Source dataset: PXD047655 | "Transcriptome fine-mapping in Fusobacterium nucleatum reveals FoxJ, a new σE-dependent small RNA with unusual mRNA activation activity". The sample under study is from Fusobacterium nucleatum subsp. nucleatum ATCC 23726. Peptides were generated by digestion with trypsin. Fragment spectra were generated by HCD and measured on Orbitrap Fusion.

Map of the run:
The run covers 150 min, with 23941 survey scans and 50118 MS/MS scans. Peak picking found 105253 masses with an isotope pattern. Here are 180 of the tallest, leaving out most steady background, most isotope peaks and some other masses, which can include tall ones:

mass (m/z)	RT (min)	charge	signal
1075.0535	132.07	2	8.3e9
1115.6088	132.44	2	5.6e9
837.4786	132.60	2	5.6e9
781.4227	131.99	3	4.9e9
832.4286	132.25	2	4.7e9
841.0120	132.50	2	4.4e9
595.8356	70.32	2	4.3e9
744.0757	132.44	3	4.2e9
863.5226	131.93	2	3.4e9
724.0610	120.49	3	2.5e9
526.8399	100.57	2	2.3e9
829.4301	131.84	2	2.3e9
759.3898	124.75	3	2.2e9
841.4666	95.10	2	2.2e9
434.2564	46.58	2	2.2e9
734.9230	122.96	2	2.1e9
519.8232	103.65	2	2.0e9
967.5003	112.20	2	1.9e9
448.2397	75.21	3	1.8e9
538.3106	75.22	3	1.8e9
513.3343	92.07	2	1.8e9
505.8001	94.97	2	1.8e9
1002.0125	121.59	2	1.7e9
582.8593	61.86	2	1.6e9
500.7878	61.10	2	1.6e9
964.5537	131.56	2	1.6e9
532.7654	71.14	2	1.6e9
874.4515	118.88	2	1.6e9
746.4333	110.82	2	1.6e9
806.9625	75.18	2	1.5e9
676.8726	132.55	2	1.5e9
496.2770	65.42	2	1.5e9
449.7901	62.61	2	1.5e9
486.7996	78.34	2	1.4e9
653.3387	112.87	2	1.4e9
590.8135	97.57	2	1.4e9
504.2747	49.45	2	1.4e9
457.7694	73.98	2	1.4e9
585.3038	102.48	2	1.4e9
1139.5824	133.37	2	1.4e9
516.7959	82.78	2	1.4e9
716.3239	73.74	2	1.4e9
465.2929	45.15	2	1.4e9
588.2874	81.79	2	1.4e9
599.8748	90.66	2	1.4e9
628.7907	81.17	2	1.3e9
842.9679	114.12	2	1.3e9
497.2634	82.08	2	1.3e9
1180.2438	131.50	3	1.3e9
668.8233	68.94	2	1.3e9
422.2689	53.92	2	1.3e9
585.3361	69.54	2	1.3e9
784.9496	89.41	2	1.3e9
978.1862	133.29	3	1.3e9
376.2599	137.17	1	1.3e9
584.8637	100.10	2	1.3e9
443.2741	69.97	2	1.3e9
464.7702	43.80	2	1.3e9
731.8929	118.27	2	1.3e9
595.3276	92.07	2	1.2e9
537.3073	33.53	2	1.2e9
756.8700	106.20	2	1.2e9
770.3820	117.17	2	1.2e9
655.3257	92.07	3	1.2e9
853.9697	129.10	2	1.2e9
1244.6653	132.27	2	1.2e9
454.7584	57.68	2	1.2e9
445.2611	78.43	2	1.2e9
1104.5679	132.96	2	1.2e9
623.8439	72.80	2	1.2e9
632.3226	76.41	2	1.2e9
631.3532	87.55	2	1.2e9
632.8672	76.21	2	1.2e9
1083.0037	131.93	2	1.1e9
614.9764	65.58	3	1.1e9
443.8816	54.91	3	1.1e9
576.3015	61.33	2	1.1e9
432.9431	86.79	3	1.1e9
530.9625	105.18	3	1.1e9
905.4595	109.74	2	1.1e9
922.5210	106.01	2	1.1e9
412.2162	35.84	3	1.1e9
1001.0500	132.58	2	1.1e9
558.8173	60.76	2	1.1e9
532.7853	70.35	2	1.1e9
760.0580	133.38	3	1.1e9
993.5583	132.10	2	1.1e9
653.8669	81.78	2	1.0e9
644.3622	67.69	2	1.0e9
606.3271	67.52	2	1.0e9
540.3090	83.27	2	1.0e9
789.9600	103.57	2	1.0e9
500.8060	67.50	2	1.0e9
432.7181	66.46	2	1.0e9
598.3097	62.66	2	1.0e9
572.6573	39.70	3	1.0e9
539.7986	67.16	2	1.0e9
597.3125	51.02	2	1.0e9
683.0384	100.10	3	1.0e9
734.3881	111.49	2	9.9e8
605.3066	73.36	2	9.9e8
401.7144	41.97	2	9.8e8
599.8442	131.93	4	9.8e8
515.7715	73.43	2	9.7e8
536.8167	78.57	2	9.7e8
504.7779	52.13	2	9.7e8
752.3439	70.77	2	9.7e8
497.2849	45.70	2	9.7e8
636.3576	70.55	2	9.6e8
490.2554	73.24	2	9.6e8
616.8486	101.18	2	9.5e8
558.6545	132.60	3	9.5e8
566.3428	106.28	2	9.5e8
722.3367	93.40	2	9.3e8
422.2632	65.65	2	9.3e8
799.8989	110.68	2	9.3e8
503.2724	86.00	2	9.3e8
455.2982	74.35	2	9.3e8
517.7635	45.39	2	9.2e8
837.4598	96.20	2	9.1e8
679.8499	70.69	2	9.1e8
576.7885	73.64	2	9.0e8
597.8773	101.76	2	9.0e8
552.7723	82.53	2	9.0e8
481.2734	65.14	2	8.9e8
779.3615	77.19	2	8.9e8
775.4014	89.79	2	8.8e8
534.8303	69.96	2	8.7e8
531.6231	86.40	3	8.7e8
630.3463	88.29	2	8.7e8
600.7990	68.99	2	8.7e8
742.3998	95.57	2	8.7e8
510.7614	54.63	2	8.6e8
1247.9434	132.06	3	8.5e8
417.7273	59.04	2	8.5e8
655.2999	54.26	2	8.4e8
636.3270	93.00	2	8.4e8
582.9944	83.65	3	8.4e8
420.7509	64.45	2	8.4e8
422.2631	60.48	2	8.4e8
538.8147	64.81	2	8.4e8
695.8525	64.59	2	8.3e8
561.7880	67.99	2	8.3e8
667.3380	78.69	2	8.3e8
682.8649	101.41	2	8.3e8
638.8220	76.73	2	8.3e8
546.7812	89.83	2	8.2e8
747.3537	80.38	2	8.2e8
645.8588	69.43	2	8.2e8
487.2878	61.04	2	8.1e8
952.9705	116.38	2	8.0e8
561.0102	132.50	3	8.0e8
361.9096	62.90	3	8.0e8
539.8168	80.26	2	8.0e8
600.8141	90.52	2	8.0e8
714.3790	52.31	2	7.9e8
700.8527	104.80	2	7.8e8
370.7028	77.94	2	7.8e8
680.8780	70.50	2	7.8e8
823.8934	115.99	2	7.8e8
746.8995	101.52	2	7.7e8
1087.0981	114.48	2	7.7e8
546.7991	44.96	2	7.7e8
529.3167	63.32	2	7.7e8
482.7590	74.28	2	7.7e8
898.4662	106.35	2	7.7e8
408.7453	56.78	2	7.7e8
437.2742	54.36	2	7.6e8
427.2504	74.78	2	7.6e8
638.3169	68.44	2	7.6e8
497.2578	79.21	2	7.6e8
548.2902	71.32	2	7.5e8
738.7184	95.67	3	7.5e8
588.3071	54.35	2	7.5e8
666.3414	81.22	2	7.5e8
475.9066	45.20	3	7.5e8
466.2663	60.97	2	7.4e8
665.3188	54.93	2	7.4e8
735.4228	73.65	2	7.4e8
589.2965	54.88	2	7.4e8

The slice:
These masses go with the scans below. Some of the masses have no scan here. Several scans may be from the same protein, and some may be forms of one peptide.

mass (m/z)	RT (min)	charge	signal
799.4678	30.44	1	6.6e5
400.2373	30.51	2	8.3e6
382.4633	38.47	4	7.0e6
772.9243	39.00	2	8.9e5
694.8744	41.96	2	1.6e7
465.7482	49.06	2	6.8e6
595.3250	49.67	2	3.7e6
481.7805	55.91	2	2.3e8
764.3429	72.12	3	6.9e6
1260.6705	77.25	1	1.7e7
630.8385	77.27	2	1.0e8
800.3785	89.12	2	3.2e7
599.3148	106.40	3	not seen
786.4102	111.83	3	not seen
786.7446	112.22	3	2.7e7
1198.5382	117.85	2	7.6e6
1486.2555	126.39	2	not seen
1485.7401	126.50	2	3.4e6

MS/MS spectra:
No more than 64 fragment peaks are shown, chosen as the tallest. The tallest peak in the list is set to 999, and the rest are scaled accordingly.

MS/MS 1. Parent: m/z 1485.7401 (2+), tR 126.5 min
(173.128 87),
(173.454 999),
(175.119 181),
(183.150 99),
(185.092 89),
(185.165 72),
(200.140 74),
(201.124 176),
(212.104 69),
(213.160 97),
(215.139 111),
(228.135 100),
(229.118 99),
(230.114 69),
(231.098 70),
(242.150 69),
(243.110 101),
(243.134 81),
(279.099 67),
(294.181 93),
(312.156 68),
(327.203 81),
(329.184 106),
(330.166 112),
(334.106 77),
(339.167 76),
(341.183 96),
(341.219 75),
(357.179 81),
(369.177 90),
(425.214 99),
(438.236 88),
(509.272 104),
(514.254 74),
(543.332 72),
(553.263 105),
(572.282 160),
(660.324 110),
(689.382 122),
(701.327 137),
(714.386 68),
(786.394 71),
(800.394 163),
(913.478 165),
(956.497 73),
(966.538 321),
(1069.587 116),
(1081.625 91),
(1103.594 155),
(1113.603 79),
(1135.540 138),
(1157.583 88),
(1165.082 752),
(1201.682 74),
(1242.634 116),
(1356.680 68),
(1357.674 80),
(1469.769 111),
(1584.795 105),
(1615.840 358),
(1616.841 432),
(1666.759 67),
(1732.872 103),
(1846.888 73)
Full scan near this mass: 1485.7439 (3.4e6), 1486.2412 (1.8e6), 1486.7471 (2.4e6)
First choice: VLQNPTKDDLDFDLNESLIVEFYSR
Reliability: 99%
From: Small ribosomal subunit protein uS4 (rpsD, Q8RE43)
Peak assignments: y1 (175.119), y3 (425.214), y4 (572.282), y5 (701.327), y6 (800.394), y7 (913.478), y9 (1113.603), y10 (1242.634), y11 (1356.680), y12 (1469.769), y13 (1584.795), y15 (1846.888), b2 (213.160), b3 (341.219), b4-NH3 (438.236), a2 (185.165), int. ESL-H2O (312.156), int. PTK (327.203), int. ESL (330.166), int. LNE-H2O (339.167), int. LNE (357.179), y11 iso1 (1357.674)

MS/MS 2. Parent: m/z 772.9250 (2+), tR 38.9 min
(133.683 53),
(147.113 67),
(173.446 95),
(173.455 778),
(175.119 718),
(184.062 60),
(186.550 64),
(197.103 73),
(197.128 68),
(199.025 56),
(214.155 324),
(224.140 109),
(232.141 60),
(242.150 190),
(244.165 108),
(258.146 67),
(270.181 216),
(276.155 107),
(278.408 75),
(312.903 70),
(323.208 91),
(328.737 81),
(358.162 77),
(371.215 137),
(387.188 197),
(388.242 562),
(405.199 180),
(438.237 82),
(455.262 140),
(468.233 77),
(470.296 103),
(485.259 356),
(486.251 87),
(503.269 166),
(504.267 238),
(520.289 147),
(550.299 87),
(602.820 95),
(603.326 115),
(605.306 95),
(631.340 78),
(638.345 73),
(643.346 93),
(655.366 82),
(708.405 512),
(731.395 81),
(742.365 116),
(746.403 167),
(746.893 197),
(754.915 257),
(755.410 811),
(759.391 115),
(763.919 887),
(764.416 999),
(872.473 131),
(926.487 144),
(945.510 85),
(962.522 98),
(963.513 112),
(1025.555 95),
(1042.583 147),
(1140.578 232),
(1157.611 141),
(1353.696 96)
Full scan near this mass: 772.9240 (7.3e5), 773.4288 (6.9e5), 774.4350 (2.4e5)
First choice: QIVSHGHIAVN(deam)GRR
Reliability: 99%
From: Small ribosomal subunit protein uS4 (rpsD, Q8RE43)
Peak assignments: y1 (175.119), y3 (388.242), y4 (503.269), y11++ (602.820), b2 (242.150), b7 (759.391), b8 (872.473), b10 (1042.583), b11 (1157.611), y3-NH3 (371.215), y4-H2O (485.259), y9-NH3 (963.513), y12-H2O++ (643.346), b2-H2O (224.140), b3-H2O (323.208), b6-NH3 (605.306), b7-NH3 (742.365), b9-NH3 (926.487), b10-NH3 (1025.555), b11-NH3 (1140.578), b13-NH3 (1353.696), a2 (214.155), a7 (731.395), precursor-H2O++ (763.919), precursor-NH3++ (764.416), y11++ iso1 (603.326)

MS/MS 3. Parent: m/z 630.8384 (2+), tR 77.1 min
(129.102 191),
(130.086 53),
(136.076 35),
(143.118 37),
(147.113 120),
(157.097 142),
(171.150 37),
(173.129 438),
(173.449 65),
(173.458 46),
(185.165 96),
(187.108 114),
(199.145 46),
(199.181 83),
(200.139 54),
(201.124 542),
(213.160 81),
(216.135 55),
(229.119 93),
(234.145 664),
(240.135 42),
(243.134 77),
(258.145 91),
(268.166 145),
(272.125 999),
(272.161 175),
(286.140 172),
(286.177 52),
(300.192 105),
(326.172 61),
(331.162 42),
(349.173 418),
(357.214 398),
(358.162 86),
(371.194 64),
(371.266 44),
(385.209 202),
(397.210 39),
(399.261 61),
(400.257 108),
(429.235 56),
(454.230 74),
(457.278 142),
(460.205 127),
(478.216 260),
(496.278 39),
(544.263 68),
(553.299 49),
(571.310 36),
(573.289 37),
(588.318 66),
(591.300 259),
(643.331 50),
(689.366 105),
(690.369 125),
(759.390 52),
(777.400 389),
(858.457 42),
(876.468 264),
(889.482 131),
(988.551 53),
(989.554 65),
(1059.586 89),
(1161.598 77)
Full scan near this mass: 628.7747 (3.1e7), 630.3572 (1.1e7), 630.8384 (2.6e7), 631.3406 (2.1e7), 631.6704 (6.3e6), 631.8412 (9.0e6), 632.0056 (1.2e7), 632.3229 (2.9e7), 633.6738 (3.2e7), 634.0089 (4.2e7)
First choice: VGDIVSVIEN(deam)SK
Reliability: 99%
From: Small ribosomal subunit protein uS4 (rpsD, Q8RE43)
Peak assignments: y1 (147.113), y2 (234.145), y3 (349.173), y4 (478.216), y5 (591.300), y6 (690.369), y7 (777.400), y8 (876.468), y9 (989.554), y11 (1161.598), b2 (157.097), b3 (272.125), b4 (385.209), b6 (571.310), y1-NH3 (130.086), y2-H2O (216.135), y3-H2O (331.162), y4-H2O (460.205), y5-H2O (573.289), y7-H2O (759.390), y8-H2O (858.457), b6-H2O (553.299), a2 (129.102), a4 (357.214), int. IV-CO (185.165), int. VS (187.108), int. DI-CO (201.124), int. IV (213.160), int. DI (229.119), int. IE (243.134), int. VSV-H2O (268.166), int. GDI (286.140), int. VSV (286.177), int. IVS (300.192), int. IEN(deam) (358.162), int. IVSV (399.261), int. SVIE (429.235)

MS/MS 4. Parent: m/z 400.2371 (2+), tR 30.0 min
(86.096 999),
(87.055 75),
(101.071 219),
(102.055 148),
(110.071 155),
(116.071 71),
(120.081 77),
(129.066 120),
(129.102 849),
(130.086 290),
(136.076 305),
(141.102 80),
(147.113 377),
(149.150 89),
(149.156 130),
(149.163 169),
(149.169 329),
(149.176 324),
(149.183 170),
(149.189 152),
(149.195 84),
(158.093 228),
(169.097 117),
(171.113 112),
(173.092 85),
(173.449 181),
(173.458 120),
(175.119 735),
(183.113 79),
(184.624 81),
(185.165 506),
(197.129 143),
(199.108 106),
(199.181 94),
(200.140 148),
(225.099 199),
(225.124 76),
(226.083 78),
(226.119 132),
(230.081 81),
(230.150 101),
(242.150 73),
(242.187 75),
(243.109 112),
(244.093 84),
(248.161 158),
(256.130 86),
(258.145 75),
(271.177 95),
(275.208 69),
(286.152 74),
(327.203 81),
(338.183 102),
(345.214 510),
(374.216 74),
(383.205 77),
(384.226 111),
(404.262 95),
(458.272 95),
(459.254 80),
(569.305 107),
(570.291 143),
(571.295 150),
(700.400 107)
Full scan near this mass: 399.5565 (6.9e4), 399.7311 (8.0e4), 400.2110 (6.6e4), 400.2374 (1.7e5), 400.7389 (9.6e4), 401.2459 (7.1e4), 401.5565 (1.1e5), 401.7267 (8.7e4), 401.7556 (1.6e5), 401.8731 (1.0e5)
First choice: VLQNPTK
Reliability: 99%
From: Small ribosomal subunit protein uS4 (rpsD, Q8RE43)
Peak assignments: y1 (147.113), y2 (248.161), y3 (345.214), y4 (459.254), y6 (700.400), y1-H2O (129.102), y1-NH3 (130.086), y2-H2O (230.150), y3-H2O (327.203), y5-H2O (569.305), y5-NH3 (570.291), a2 (185.165), immonium L/I (86.096), immonium N (87.055), immonium Q (101.071)

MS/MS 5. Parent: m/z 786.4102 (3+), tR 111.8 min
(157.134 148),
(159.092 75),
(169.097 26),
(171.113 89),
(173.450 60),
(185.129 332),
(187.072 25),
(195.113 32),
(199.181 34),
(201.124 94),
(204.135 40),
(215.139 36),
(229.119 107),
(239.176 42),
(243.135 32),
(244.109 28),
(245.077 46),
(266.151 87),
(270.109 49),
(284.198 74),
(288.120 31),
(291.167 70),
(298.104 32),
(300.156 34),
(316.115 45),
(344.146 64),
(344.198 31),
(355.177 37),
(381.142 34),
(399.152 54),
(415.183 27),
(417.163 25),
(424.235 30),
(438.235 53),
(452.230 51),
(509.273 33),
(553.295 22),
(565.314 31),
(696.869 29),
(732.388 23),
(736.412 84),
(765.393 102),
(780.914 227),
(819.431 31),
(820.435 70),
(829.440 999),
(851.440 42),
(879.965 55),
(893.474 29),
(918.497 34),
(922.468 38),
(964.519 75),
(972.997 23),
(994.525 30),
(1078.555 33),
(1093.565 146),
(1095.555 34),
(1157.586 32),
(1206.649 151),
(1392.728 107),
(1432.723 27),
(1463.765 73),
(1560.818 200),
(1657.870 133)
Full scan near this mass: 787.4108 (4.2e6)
First choice: LAVEDATPPAWLELDRAAFSGK
Reliability: 99%
From: Small ribosomal subunit protein uS4 (rpsD, Q8RE43)
Peak assignments: y2 (204.135), y3 (291.167), y4 (438.235), y5 (509.273), y7 (736.412), y8 (851.440), y9 (964.519), y10 (1093.565), y11 (1206.649), y12 (1392.728), y12++ (696.869), y13 (1463.765), y13++ (732.388), y14 (1560.818), y14++ (780.914), y15 (1657.870), y15++ (829.440), y16++ (879.965), y18++ (972.997), b2 (185.129), b3 (284.198), y15-H2O++ (820.435), a2 (157.134), int. PA (169.097), int. AV (171.113), int. DA (187.072), int. PP (195.113), int. VE-CO (201.124), int. LE-CO (215.139), int. VE (229.119), int. LE (243.135), int. ED (245.077), int. PPA (266.151), int. DAT-H2O (270.109), int. DAT (288.120), int. EDA-H2O (298.104), int. AVE (300.156), int. EDA (316.115), int. VED (344.146), int. PAW (355.177), int. AVED (415.183), int. EDAT (417.163), int. PPAW (452.230), int. PPAWL (565.314), immonium W (159.092)

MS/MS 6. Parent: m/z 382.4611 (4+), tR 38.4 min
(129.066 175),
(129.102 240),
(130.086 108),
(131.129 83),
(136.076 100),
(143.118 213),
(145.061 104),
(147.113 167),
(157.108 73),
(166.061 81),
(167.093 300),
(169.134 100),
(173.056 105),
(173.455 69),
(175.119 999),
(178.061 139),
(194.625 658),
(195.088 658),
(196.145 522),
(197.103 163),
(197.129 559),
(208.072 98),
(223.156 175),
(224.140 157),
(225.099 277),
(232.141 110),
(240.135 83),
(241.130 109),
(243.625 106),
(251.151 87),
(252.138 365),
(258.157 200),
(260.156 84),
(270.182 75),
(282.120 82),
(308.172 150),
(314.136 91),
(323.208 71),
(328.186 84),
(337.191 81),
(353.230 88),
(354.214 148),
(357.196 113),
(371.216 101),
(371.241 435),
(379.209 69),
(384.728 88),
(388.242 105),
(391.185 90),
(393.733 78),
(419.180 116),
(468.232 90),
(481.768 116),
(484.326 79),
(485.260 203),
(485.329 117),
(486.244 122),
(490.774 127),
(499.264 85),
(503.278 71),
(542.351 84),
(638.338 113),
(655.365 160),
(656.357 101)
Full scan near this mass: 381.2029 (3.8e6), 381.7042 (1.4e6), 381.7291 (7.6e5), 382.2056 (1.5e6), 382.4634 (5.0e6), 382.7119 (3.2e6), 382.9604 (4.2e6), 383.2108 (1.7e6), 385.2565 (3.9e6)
First choice: QIVSHGHIAVN(-nh3)GRR
Reliability: 40%
From: Small ribosomal subunit protein uS4 (rpsD, Q8RE43), if the peptide is right
Peak assignments: y1 (175.119), y3 (388.242), y3++ (194.625), y3+++ (130.086), y4 (485.260), y6 (655.365), y6++ (328.186), y7++ (384.728), y9++ (481.768), y1-H2O (157.108), y3-NH3 (371.216), y4-NH3 (468.232), y6-NH3 (638.338), b2-H2O (224.140), b3-H2O (323.208), int. SHG (282.120), int. GHI (308.172), int. GHIA (379.209), int. SHGH (419.180)

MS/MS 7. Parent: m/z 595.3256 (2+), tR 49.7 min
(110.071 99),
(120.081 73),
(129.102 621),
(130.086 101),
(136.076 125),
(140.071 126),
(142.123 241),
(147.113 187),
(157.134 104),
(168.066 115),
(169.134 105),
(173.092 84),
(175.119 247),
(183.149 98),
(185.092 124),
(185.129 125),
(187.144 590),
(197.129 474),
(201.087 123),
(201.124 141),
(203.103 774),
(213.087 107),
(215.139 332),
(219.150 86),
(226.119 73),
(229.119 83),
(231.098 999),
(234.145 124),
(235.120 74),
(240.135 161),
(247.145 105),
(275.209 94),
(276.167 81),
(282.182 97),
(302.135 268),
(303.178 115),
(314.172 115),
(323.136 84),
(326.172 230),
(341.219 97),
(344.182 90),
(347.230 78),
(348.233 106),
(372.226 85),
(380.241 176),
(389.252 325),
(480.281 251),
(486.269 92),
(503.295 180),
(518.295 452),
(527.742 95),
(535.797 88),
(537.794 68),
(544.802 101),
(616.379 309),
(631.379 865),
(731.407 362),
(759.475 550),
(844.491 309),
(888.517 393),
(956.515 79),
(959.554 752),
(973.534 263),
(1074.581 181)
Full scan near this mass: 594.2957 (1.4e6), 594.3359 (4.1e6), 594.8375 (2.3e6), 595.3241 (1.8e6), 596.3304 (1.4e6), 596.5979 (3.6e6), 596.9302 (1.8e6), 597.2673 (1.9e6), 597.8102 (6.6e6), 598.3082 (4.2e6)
First choice: TEAEKLELTR
Reliability: 99%
From: Uncharacterized protein (HMPREF0397_2094, D5RFV9)
Peak assignments: y1 (175.119), y2 (276.167), y3 (389.252), y4 (518.295), y5 (631.379), y6 (759.475), y6++ (380.241), y7 (888.517), y8 (959.554), y8++ (480.281), y9++ (544.802), b2 (231.098), b3 (302.135), y3-NH3 (372.226), y9-H2O++ (535.797), b2-H2O (213.087), a2 (203.103), int. EA-CO (173.092), int. EA (201.087)
Probably co-isolated: ITELDLNNKK, 2+, precursor 594.34. Ions: y1 (147.113), b2 (215.139), y2 (275.209), b3 (344.182), y4 (503.295), y5 (616.379), y6 (731.407), y7 (844.491), y8 (973.534), y9 (1074.581)

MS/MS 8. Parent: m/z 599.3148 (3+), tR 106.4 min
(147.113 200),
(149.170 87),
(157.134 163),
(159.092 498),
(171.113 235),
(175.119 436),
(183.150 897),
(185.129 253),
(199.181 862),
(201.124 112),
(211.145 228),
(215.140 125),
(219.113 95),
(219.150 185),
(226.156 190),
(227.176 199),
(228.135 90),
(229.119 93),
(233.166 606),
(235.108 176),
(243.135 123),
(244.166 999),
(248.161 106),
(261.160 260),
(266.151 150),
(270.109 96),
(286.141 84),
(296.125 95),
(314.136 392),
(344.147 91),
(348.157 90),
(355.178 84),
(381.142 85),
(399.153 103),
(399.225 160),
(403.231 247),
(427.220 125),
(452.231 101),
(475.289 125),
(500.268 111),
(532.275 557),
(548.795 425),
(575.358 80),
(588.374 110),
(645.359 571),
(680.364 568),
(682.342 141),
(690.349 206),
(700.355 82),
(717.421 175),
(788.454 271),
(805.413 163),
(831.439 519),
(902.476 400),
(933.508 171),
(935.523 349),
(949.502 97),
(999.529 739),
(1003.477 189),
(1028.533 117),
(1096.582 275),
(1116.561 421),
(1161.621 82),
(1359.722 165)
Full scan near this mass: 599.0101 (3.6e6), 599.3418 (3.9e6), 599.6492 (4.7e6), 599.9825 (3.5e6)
Relative to scan 5, the neutral mass is about 561.29 Da lighter. Recurring here: that scan's b2. Moved by the same mass: that scan's y7 to 175.119 (y1 here), y9 to 403.231 (y3 here), y10 to 532.275 (y4 here), y11 to 645.359 (y5 here), y12 to 831.439 (y6 here).
First choice: LAVEDATPPAWLELDR
Reliability: 99%
From: Small ribosomal subunit protein uS4 (rpsD, Q8RE43)
Peak assignments: y1 (175.119), y3 (403.231), y4 (532.275), y5 (645.359), y6 (831.439), y7 (902.476), y8 (999.529), y8++ (500.268), y9 (1096.582), y9++ (548.795), b2 (185.129), b7 (700.355), b7-H2O (682.342), a2 (157.134), int. PPA (266.151), int. VED (344.147), int. PAW (355.178), int. PPAW (452.231), immonium W (159.092)
Probably co-isolated: LFFAELNLTK, 2+, precursor 598.34. Ions: y1 (147.113), y2 (248.161), b2 (261.160), y4 (475.289), y5 (588.374), y6 (717.421), y7 (788.454), y8 (935.523)

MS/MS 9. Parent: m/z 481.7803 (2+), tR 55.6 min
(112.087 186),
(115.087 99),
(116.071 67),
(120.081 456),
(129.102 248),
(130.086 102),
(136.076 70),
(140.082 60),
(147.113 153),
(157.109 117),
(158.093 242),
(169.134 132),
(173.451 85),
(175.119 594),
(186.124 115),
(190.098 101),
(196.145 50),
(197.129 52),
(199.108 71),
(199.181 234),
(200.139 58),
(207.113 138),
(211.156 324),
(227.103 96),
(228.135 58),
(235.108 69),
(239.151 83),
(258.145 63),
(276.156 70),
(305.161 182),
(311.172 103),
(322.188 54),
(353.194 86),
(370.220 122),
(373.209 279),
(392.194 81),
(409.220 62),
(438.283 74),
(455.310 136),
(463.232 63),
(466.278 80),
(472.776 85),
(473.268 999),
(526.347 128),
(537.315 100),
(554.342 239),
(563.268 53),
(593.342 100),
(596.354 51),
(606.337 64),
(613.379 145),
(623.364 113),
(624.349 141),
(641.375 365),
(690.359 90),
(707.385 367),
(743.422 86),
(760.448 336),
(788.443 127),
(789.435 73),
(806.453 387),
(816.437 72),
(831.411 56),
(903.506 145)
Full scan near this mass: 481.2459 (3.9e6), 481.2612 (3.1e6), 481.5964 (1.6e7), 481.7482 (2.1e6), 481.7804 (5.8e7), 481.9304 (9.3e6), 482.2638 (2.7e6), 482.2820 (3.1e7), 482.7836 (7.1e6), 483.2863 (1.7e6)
First choice: RVNIASFR
Reliability: 99%
From: Small ribosomal subunit protein uS4 (rpsD, Q8RE43)
Peak assignments: y1 (175.119), y2 (322.188), y3 (409.220), y5 (593.342), y6 (707.385), y7 (806.453), b3 (370.220), b5 (554.342), b6 (641.375), b7 (788.443), y1-H2O (157.109), y1-NH3 (158.093), y2-NH3 (305.161), y3-NH3 (392.194), y4-NH3 (463.232), y6-NH3 (690.359), b2-NH3 (239.151), b3-NH3 (353.194), b4-NH3 (466.278), b5-NH3 (537.315), b6-H2O (623.364), b6-NH3 (624.349), a5 (526.347), a6 (613.379), a7 (760.448), precursor-H2O++ (472.776), precursor-NH3++ (473.268), int. NI-CO (200.139), int. SF-CO (207.113), int. NI (228.135), int. SF (235.108), immonium R-NH3 (112.087), immonium F (120.081)

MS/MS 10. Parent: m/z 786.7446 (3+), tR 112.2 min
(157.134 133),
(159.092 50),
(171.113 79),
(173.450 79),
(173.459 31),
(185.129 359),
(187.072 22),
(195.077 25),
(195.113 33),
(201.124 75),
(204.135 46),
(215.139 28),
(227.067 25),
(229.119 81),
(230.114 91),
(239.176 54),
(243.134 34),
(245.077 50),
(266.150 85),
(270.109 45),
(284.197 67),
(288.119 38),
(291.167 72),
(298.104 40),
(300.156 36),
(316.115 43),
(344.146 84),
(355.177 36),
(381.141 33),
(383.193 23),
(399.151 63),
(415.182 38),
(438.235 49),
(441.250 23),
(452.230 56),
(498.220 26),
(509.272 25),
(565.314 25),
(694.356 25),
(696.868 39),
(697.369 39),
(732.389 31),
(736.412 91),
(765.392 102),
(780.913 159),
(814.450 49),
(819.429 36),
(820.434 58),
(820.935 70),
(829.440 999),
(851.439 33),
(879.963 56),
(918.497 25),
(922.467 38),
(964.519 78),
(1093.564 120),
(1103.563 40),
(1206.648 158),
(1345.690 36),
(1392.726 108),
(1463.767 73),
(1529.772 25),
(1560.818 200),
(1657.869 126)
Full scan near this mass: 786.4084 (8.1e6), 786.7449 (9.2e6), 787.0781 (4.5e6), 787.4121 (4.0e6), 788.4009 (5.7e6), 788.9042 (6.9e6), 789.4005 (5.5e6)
First choice: LAVEDATPPAWLELDRAAFSGK via the M+1 peak
Reliability: 99%
From: Small ribosomal subunit protein uS4 (rpsD, Q8RE43)
Peak assignments: y2 (204.135), y3 (291.167), y4 (438.235), y5 (509.272), y7 (736.412), y8 (851.439), y9 (964.519), y10 (1093.564), y11 (1206.648), y12 (1392.726), y12++ (696.868), y13 (1463.767), y13++ (732.389), y14 (1560.818), y14++ (780.913), y15 (1657.869), y15++ (829.440), y16++ (879.963), b2 (185.129), b3 (284.197), y15-H2O++ (820.434), a2 (157.134), int. AV (171.113), int. DA (187.072), int. PP (195.113), int. VE-CO (201.124), int. LE-CO (215.139), int. ED-H2O (227.067), int. VE (229.119), int. LE (243.134), int. ED (245.077), int. PPA (266.150), int. DAT-H2O (270.109), int. DAT (288.119), int. EDA-H2O (298.104), int. AVE (300.156), int. EDA (316.115), int. VED (344.146), int. PAW (355.177), int. AVED (415.182), int. PPAW (452.230), int. PPAWL (565.314), int. PPAWLE (694.356), immonium W (159.092), y12++ iso1 (697.369), y15-H2O++ iso1 (820.935)

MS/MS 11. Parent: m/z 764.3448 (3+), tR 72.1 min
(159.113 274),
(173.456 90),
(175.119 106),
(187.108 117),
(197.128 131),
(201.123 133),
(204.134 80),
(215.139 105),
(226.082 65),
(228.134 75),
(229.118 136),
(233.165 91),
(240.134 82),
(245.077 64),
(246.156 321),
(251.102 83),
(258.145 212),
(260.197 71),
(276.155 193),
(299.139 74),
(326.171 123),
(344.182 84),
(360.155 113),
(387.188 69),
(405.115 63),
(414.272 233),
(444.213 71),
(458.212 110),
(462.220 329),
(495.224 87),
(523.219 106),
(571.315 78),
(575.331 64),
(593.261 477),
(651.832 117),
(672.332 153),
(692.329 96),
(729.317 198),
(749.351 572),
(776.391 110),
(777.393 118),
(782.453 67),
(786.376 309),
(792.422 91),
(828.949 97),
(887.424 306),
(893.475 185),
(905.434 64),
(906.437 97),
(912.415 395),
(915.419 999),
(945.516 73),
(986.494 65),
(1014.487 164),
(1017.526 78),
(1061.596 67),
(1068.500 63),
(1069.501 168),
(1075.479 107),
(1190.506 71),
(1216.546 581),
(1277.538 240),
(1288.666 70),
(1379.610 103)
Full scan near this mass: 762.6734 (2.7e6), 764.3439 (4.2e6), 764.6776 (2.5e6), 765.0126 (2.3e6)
First choice: SVAREENEVSDYYGVMGEEK
Reliability: 99%
From: Uncharacterized protein (HMPREF0397_2094, D5RFV9)
Peak assignments: y2 (276.155), y4 (462.220), y5 (593.261), y6 (692.329), y7 (749.351), y8 (912.415), y9 (1075.479), y10 (1190.506), y11 (1277.538), b2 (187.108), b3 (258.145), b6 (672.332), b7 (786.376), b8 (915.419), b8++ (458.212), b9 (1014.487), b11 (1216.546), b12 (1379.610), y3-H2O (387.188), y4-H2O (444.213), b3-H2O (240.134), a2 (159.113), a8 (887.424), a9 (986.494), int. EV-CO (201.123), int. EV (229.118)

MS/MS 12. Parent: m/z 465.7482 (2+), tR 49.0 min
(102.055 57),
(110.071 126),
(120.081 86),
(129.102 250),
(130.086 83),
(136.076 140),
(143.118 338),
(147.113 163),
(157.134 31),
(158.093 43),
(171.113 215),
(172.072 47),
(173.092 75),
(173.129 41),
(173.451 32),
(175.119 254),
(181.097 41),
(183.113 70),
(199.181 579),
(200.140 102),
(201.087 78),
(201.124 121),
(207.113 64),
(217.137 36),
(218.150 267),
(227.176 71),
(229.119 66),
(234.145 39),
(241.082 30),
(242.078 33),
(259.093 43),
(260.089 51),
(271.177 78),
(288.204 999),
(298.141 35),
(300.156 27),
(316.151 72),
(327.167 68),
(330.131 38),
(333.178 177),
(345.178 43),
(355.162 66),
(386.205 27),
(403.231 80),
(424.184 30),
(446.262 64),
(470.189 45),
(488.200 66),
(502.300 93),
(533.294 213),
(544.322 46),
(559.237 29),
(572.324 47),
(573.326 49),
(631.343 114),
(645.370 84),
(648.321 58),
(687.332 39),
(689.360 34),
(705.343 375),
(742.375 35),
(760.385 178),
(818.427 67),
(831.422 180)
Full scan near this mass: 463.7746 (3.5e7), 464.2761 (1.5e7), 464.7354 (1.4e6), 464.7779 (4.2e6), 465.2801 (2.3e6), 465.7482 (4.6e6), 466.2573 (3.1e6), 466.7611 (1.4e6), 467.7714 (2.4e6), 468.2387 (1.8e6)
First choice: VAEEVDIR
Reliability: 99%
From: Ribosome-binding factor A (rbfA, Q8RHJ7)
Peak assignments: y1 (175.119), y2 (288.204), y3 (403.231), y4 (502.300), y5 (631.343), y6 (760.385), y7 (831.422), b2 (171.113), b3 (300.156), y1-NH3 (158.093), y2-NH3 (271.177), y3-NH3 (386.205), y6-H2O (742.375), a2 (143.118), int. AEE (330.131), immonium E (102.055)

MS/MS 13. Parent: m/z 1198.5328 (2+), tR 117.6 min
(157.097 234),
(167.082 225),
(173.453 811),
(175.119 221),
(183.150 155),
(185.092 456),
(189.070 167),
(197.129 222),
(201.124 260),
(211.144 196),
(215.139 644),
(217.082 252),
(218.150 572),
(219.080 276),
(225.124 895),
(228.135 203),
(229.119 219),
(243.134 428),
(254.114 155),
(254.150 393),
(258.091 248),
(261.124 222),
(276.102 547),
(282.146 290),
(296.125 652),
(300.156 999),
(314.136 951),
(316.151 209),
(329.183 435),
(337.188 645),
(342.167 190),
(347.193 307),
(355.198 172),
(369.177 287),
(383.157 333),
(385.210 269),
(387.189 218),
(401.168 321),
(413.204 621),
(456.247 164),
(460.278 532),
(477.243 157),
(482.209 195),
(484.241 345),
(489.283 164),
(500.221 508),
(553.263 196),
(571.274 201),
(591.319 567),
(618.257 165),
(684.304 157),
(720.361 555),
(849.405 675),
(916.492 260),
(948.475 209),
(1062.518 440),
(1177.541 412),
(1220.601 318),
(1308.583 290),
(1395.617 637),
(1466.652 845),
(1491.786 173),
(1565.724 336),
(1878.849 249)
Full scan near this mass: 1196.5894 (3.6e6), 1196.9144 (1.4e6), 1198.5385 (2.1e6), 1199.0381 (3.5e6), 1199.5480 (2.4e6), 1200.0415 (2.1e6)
First choice: ELGMSPSEVASMDNVEEMLEAK
Reliability: 95%
From: Uncharacterized protein (HMPREF0397_2094, D5RFV9)
Peak assignments: y2 (218.150), y3 (347.193), y4 (460.278), y5 (591.319), y6 (720.361), y7 (849.405), y8 (948.475), y9 (1062.518), y10 (1177.541), y11 (1308.583), y12 (1395.617), y13 (1466.652), y14 (1565.724), y17 (1878.849), b2 (243.134), b3 (300.156), y2-NH3 (201.124), y3-H2O (329.183), b2-H2O (225.124), b3-H2O (282.146), b5-H2O (500.221), b7-H2O (684.304), a2 (215.139), int. SP-CO (157.097), int. SP-H2O (167.082), int. SP (185.092), int. GM (189.070), int. SE (217.082), int. MS (219.080), int. EV (229.119), int. GMS-H2O (258.091), int. GMS (276.102), int. PSE-H2O (296.125), int. PSE (314.136), int. SEV (316.151), int. SEVA (387.189), int. SPSE (401.168), int. PSEV (413.204), int. PSEVA (484.241), int. PSEVAS (571.274)

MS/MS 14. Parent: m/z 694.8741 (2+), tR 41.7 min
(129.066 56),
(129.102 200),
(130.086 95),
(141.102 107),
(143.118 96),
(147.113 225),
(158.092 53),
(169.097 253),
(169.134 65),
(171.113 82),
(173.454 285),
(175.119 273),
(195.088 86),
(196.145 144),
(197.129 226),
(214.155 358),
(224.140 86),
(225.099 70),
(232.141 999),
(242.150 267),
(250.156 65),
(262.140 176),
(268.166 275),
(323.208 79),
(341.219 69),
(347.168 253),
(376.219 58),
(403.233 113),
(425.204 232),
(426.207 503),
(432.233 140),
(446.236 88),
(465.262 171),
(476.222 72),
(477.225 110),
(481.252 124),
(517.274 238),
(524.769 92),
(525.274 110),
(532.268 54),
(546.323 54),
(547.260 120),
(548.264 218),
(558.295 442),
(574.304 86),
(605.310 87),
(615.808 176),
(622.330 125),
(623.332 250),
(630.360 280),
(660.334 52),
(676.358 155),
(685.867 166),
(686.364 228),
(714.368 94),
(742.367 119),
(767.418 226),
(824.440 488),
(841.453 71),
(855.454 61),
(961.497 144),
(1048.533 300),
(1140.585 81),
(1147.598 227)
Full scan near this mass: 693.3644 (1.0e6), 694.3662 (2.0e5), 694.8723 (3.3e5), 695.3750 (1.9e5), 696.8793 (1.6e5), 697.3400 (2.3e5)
Compared with scan 2, the neutral mass is about 156.10 Da lighter. Recurring here: scan 2's b2 and y1. Shifted by that mass, divided by the ion's charge: that scan's y3 to 232.141 (y2 here), y4 to 347.168 (y3 here), y11++ to 524.769 (y10++ here).
First choice: QIVSHGHIAVN(deam)GR
Reliability: 99%
From: Small ribosomal subunit protein uS4 (rpsD, Q8RE43)
Peak assignments: y1 (175.119), y2 (232.141), y3 (347.168), y4 (446.236), y5 (517.274), y6 (630.360), y7 (767.418), y8 (824.440), y9 (961.497), y9++ (481.252), y10 (1048.533), y10++ (524.769), y11 (1147.598), y11++ (574.304), b2 (242.150), b3 (341.219), b6 (622.330), y1-NH3 (158.092), b2-H2O (224.140), b3-H2O (323.208), b6-NH3 (605.310), b7-NH3 (742.367), b8-NH3 (855.454), b11-NH3 (1140.585), a2 (214.155), precursor-H2O++ (685.867), precursor-NH3++ (686.364), int. AV-CO (143.118), int. AV (171.113), int. HG (195.088), int. SH (225.099), y10++ iso1 (525.274)

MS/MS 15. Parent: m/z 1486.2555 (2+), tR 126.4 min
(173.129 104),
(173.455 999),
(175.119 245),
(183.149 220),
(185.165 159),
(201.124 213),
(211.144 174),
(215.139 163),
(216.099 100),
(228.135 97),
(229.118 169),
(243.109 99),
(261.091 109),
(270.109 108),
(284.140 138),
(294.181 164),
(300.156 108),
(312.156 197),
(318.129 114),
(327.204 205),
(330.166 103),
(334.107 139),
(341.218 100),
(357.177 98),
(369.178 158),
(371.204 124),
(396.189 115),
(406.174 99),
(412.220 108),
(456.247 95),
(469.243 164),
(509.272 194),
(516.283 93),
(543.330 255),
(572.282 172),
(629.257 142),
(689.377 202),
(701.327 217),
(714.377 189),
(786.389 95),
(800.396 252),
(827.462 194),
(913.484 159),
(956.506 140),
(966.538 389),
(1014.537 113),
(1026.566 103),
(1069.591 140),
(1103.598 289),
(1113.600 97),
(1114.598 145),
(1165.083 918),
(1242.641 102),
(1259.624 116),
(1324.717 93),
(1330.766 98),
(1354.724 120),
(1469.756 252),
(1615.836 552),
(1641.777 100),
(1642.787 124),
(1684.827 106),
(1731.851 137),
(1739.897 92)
First choice: VLQNPTKDDLDFDLNESLIVEFYSR via the M+1 peak
Reliability: 65%
Lower-ranked matches: VLQN(deam)PTKDDLDFDLNESLIVEFYSR (prob. 20%)
Either deamidation, or the instrument picked a heavier isotope.
From: Small ribosomal subunit protein uS4 (rpsD, Q8RE43)
Peak assignments (first sequence): y1 (175.119), y4 (572.282), y5 (701.327), y6 (800.396), y7 (913.484), y8 (1026.566), y9 (1113.600), y10 (1242.641), y12 (1469.756), y14 (1731.851), b3 (341.218), a2 (185.165), y9 iso1 (1114.598)

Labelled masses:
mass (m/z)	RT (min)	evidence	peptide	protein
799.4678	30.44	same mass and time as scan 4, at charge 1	VLQNPTK	rpsD
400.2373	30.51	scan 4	VLQNPTK	rpsD
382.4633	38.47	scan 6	QIVSHGHIAVN(-nh3)GRR (only a guess)	rpsD, if the peptide is right
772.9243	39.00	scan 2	QIVSHGHIAVN(deam)GRR	rpsD
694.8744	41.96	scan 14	QIVSHGHIAVN(deam)GR	rpsD
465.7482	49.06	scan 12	VAEEVDIR	rbfA
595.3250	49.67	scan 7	TEAEKLELTR	Uncharacterized protein (D5RFV9)
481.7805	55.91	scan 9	RVNIASFR	rpsD
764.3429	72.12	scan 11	SVAREENEVSDYYGVMGEEK	Uncharacterized protein (D5RFV9)
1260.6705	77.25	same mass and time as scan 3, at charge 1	VGDIVSVIEN(deam)SK	rpsD
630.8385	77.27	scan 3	VGDIVSVIEN(deam)SK	rpsD
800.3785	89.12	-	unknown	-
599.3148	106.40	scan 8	LAVEDATPPAWLELDR	rpsD
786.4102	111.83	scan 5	LAVEDATPPAWLELDRAAFSGK	rpsD
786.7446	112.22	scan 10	LAVEDATPPAWLELDRAAFSGK via the M+1 peak	rpsD
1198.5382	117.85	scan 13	ELGMSPSEVASMDNVEEMLEAK	Uncharacterized protein (D5RFV9)
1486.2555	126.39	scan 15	VLQNPTKDDLDFDLNESLIVEFYSR via the M+1 peak (uncertain)	rpsD
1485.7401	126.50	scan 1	VLQNPTKDDLDFDLNESLIVEFYSR	rpsD

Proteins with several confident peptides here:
- Scans 1, 2, 3, 4, 5, 8, 9, 10, 14 and 15: 8 peptides of Small ribosomal subunit protein uS4 (rpsD, Q8RE43). These scans cover residues 108-128, 131-142 and 149-195 of its 195 residues. Scan 6 may belong here too.
- Scans 7, 11 and 13: 3 peptides of Uncharacterized protein (HMPREF0397_2094, D5RFV9). These scans cover residues 68-89, 98-107 and 123-142 of its 179 residues.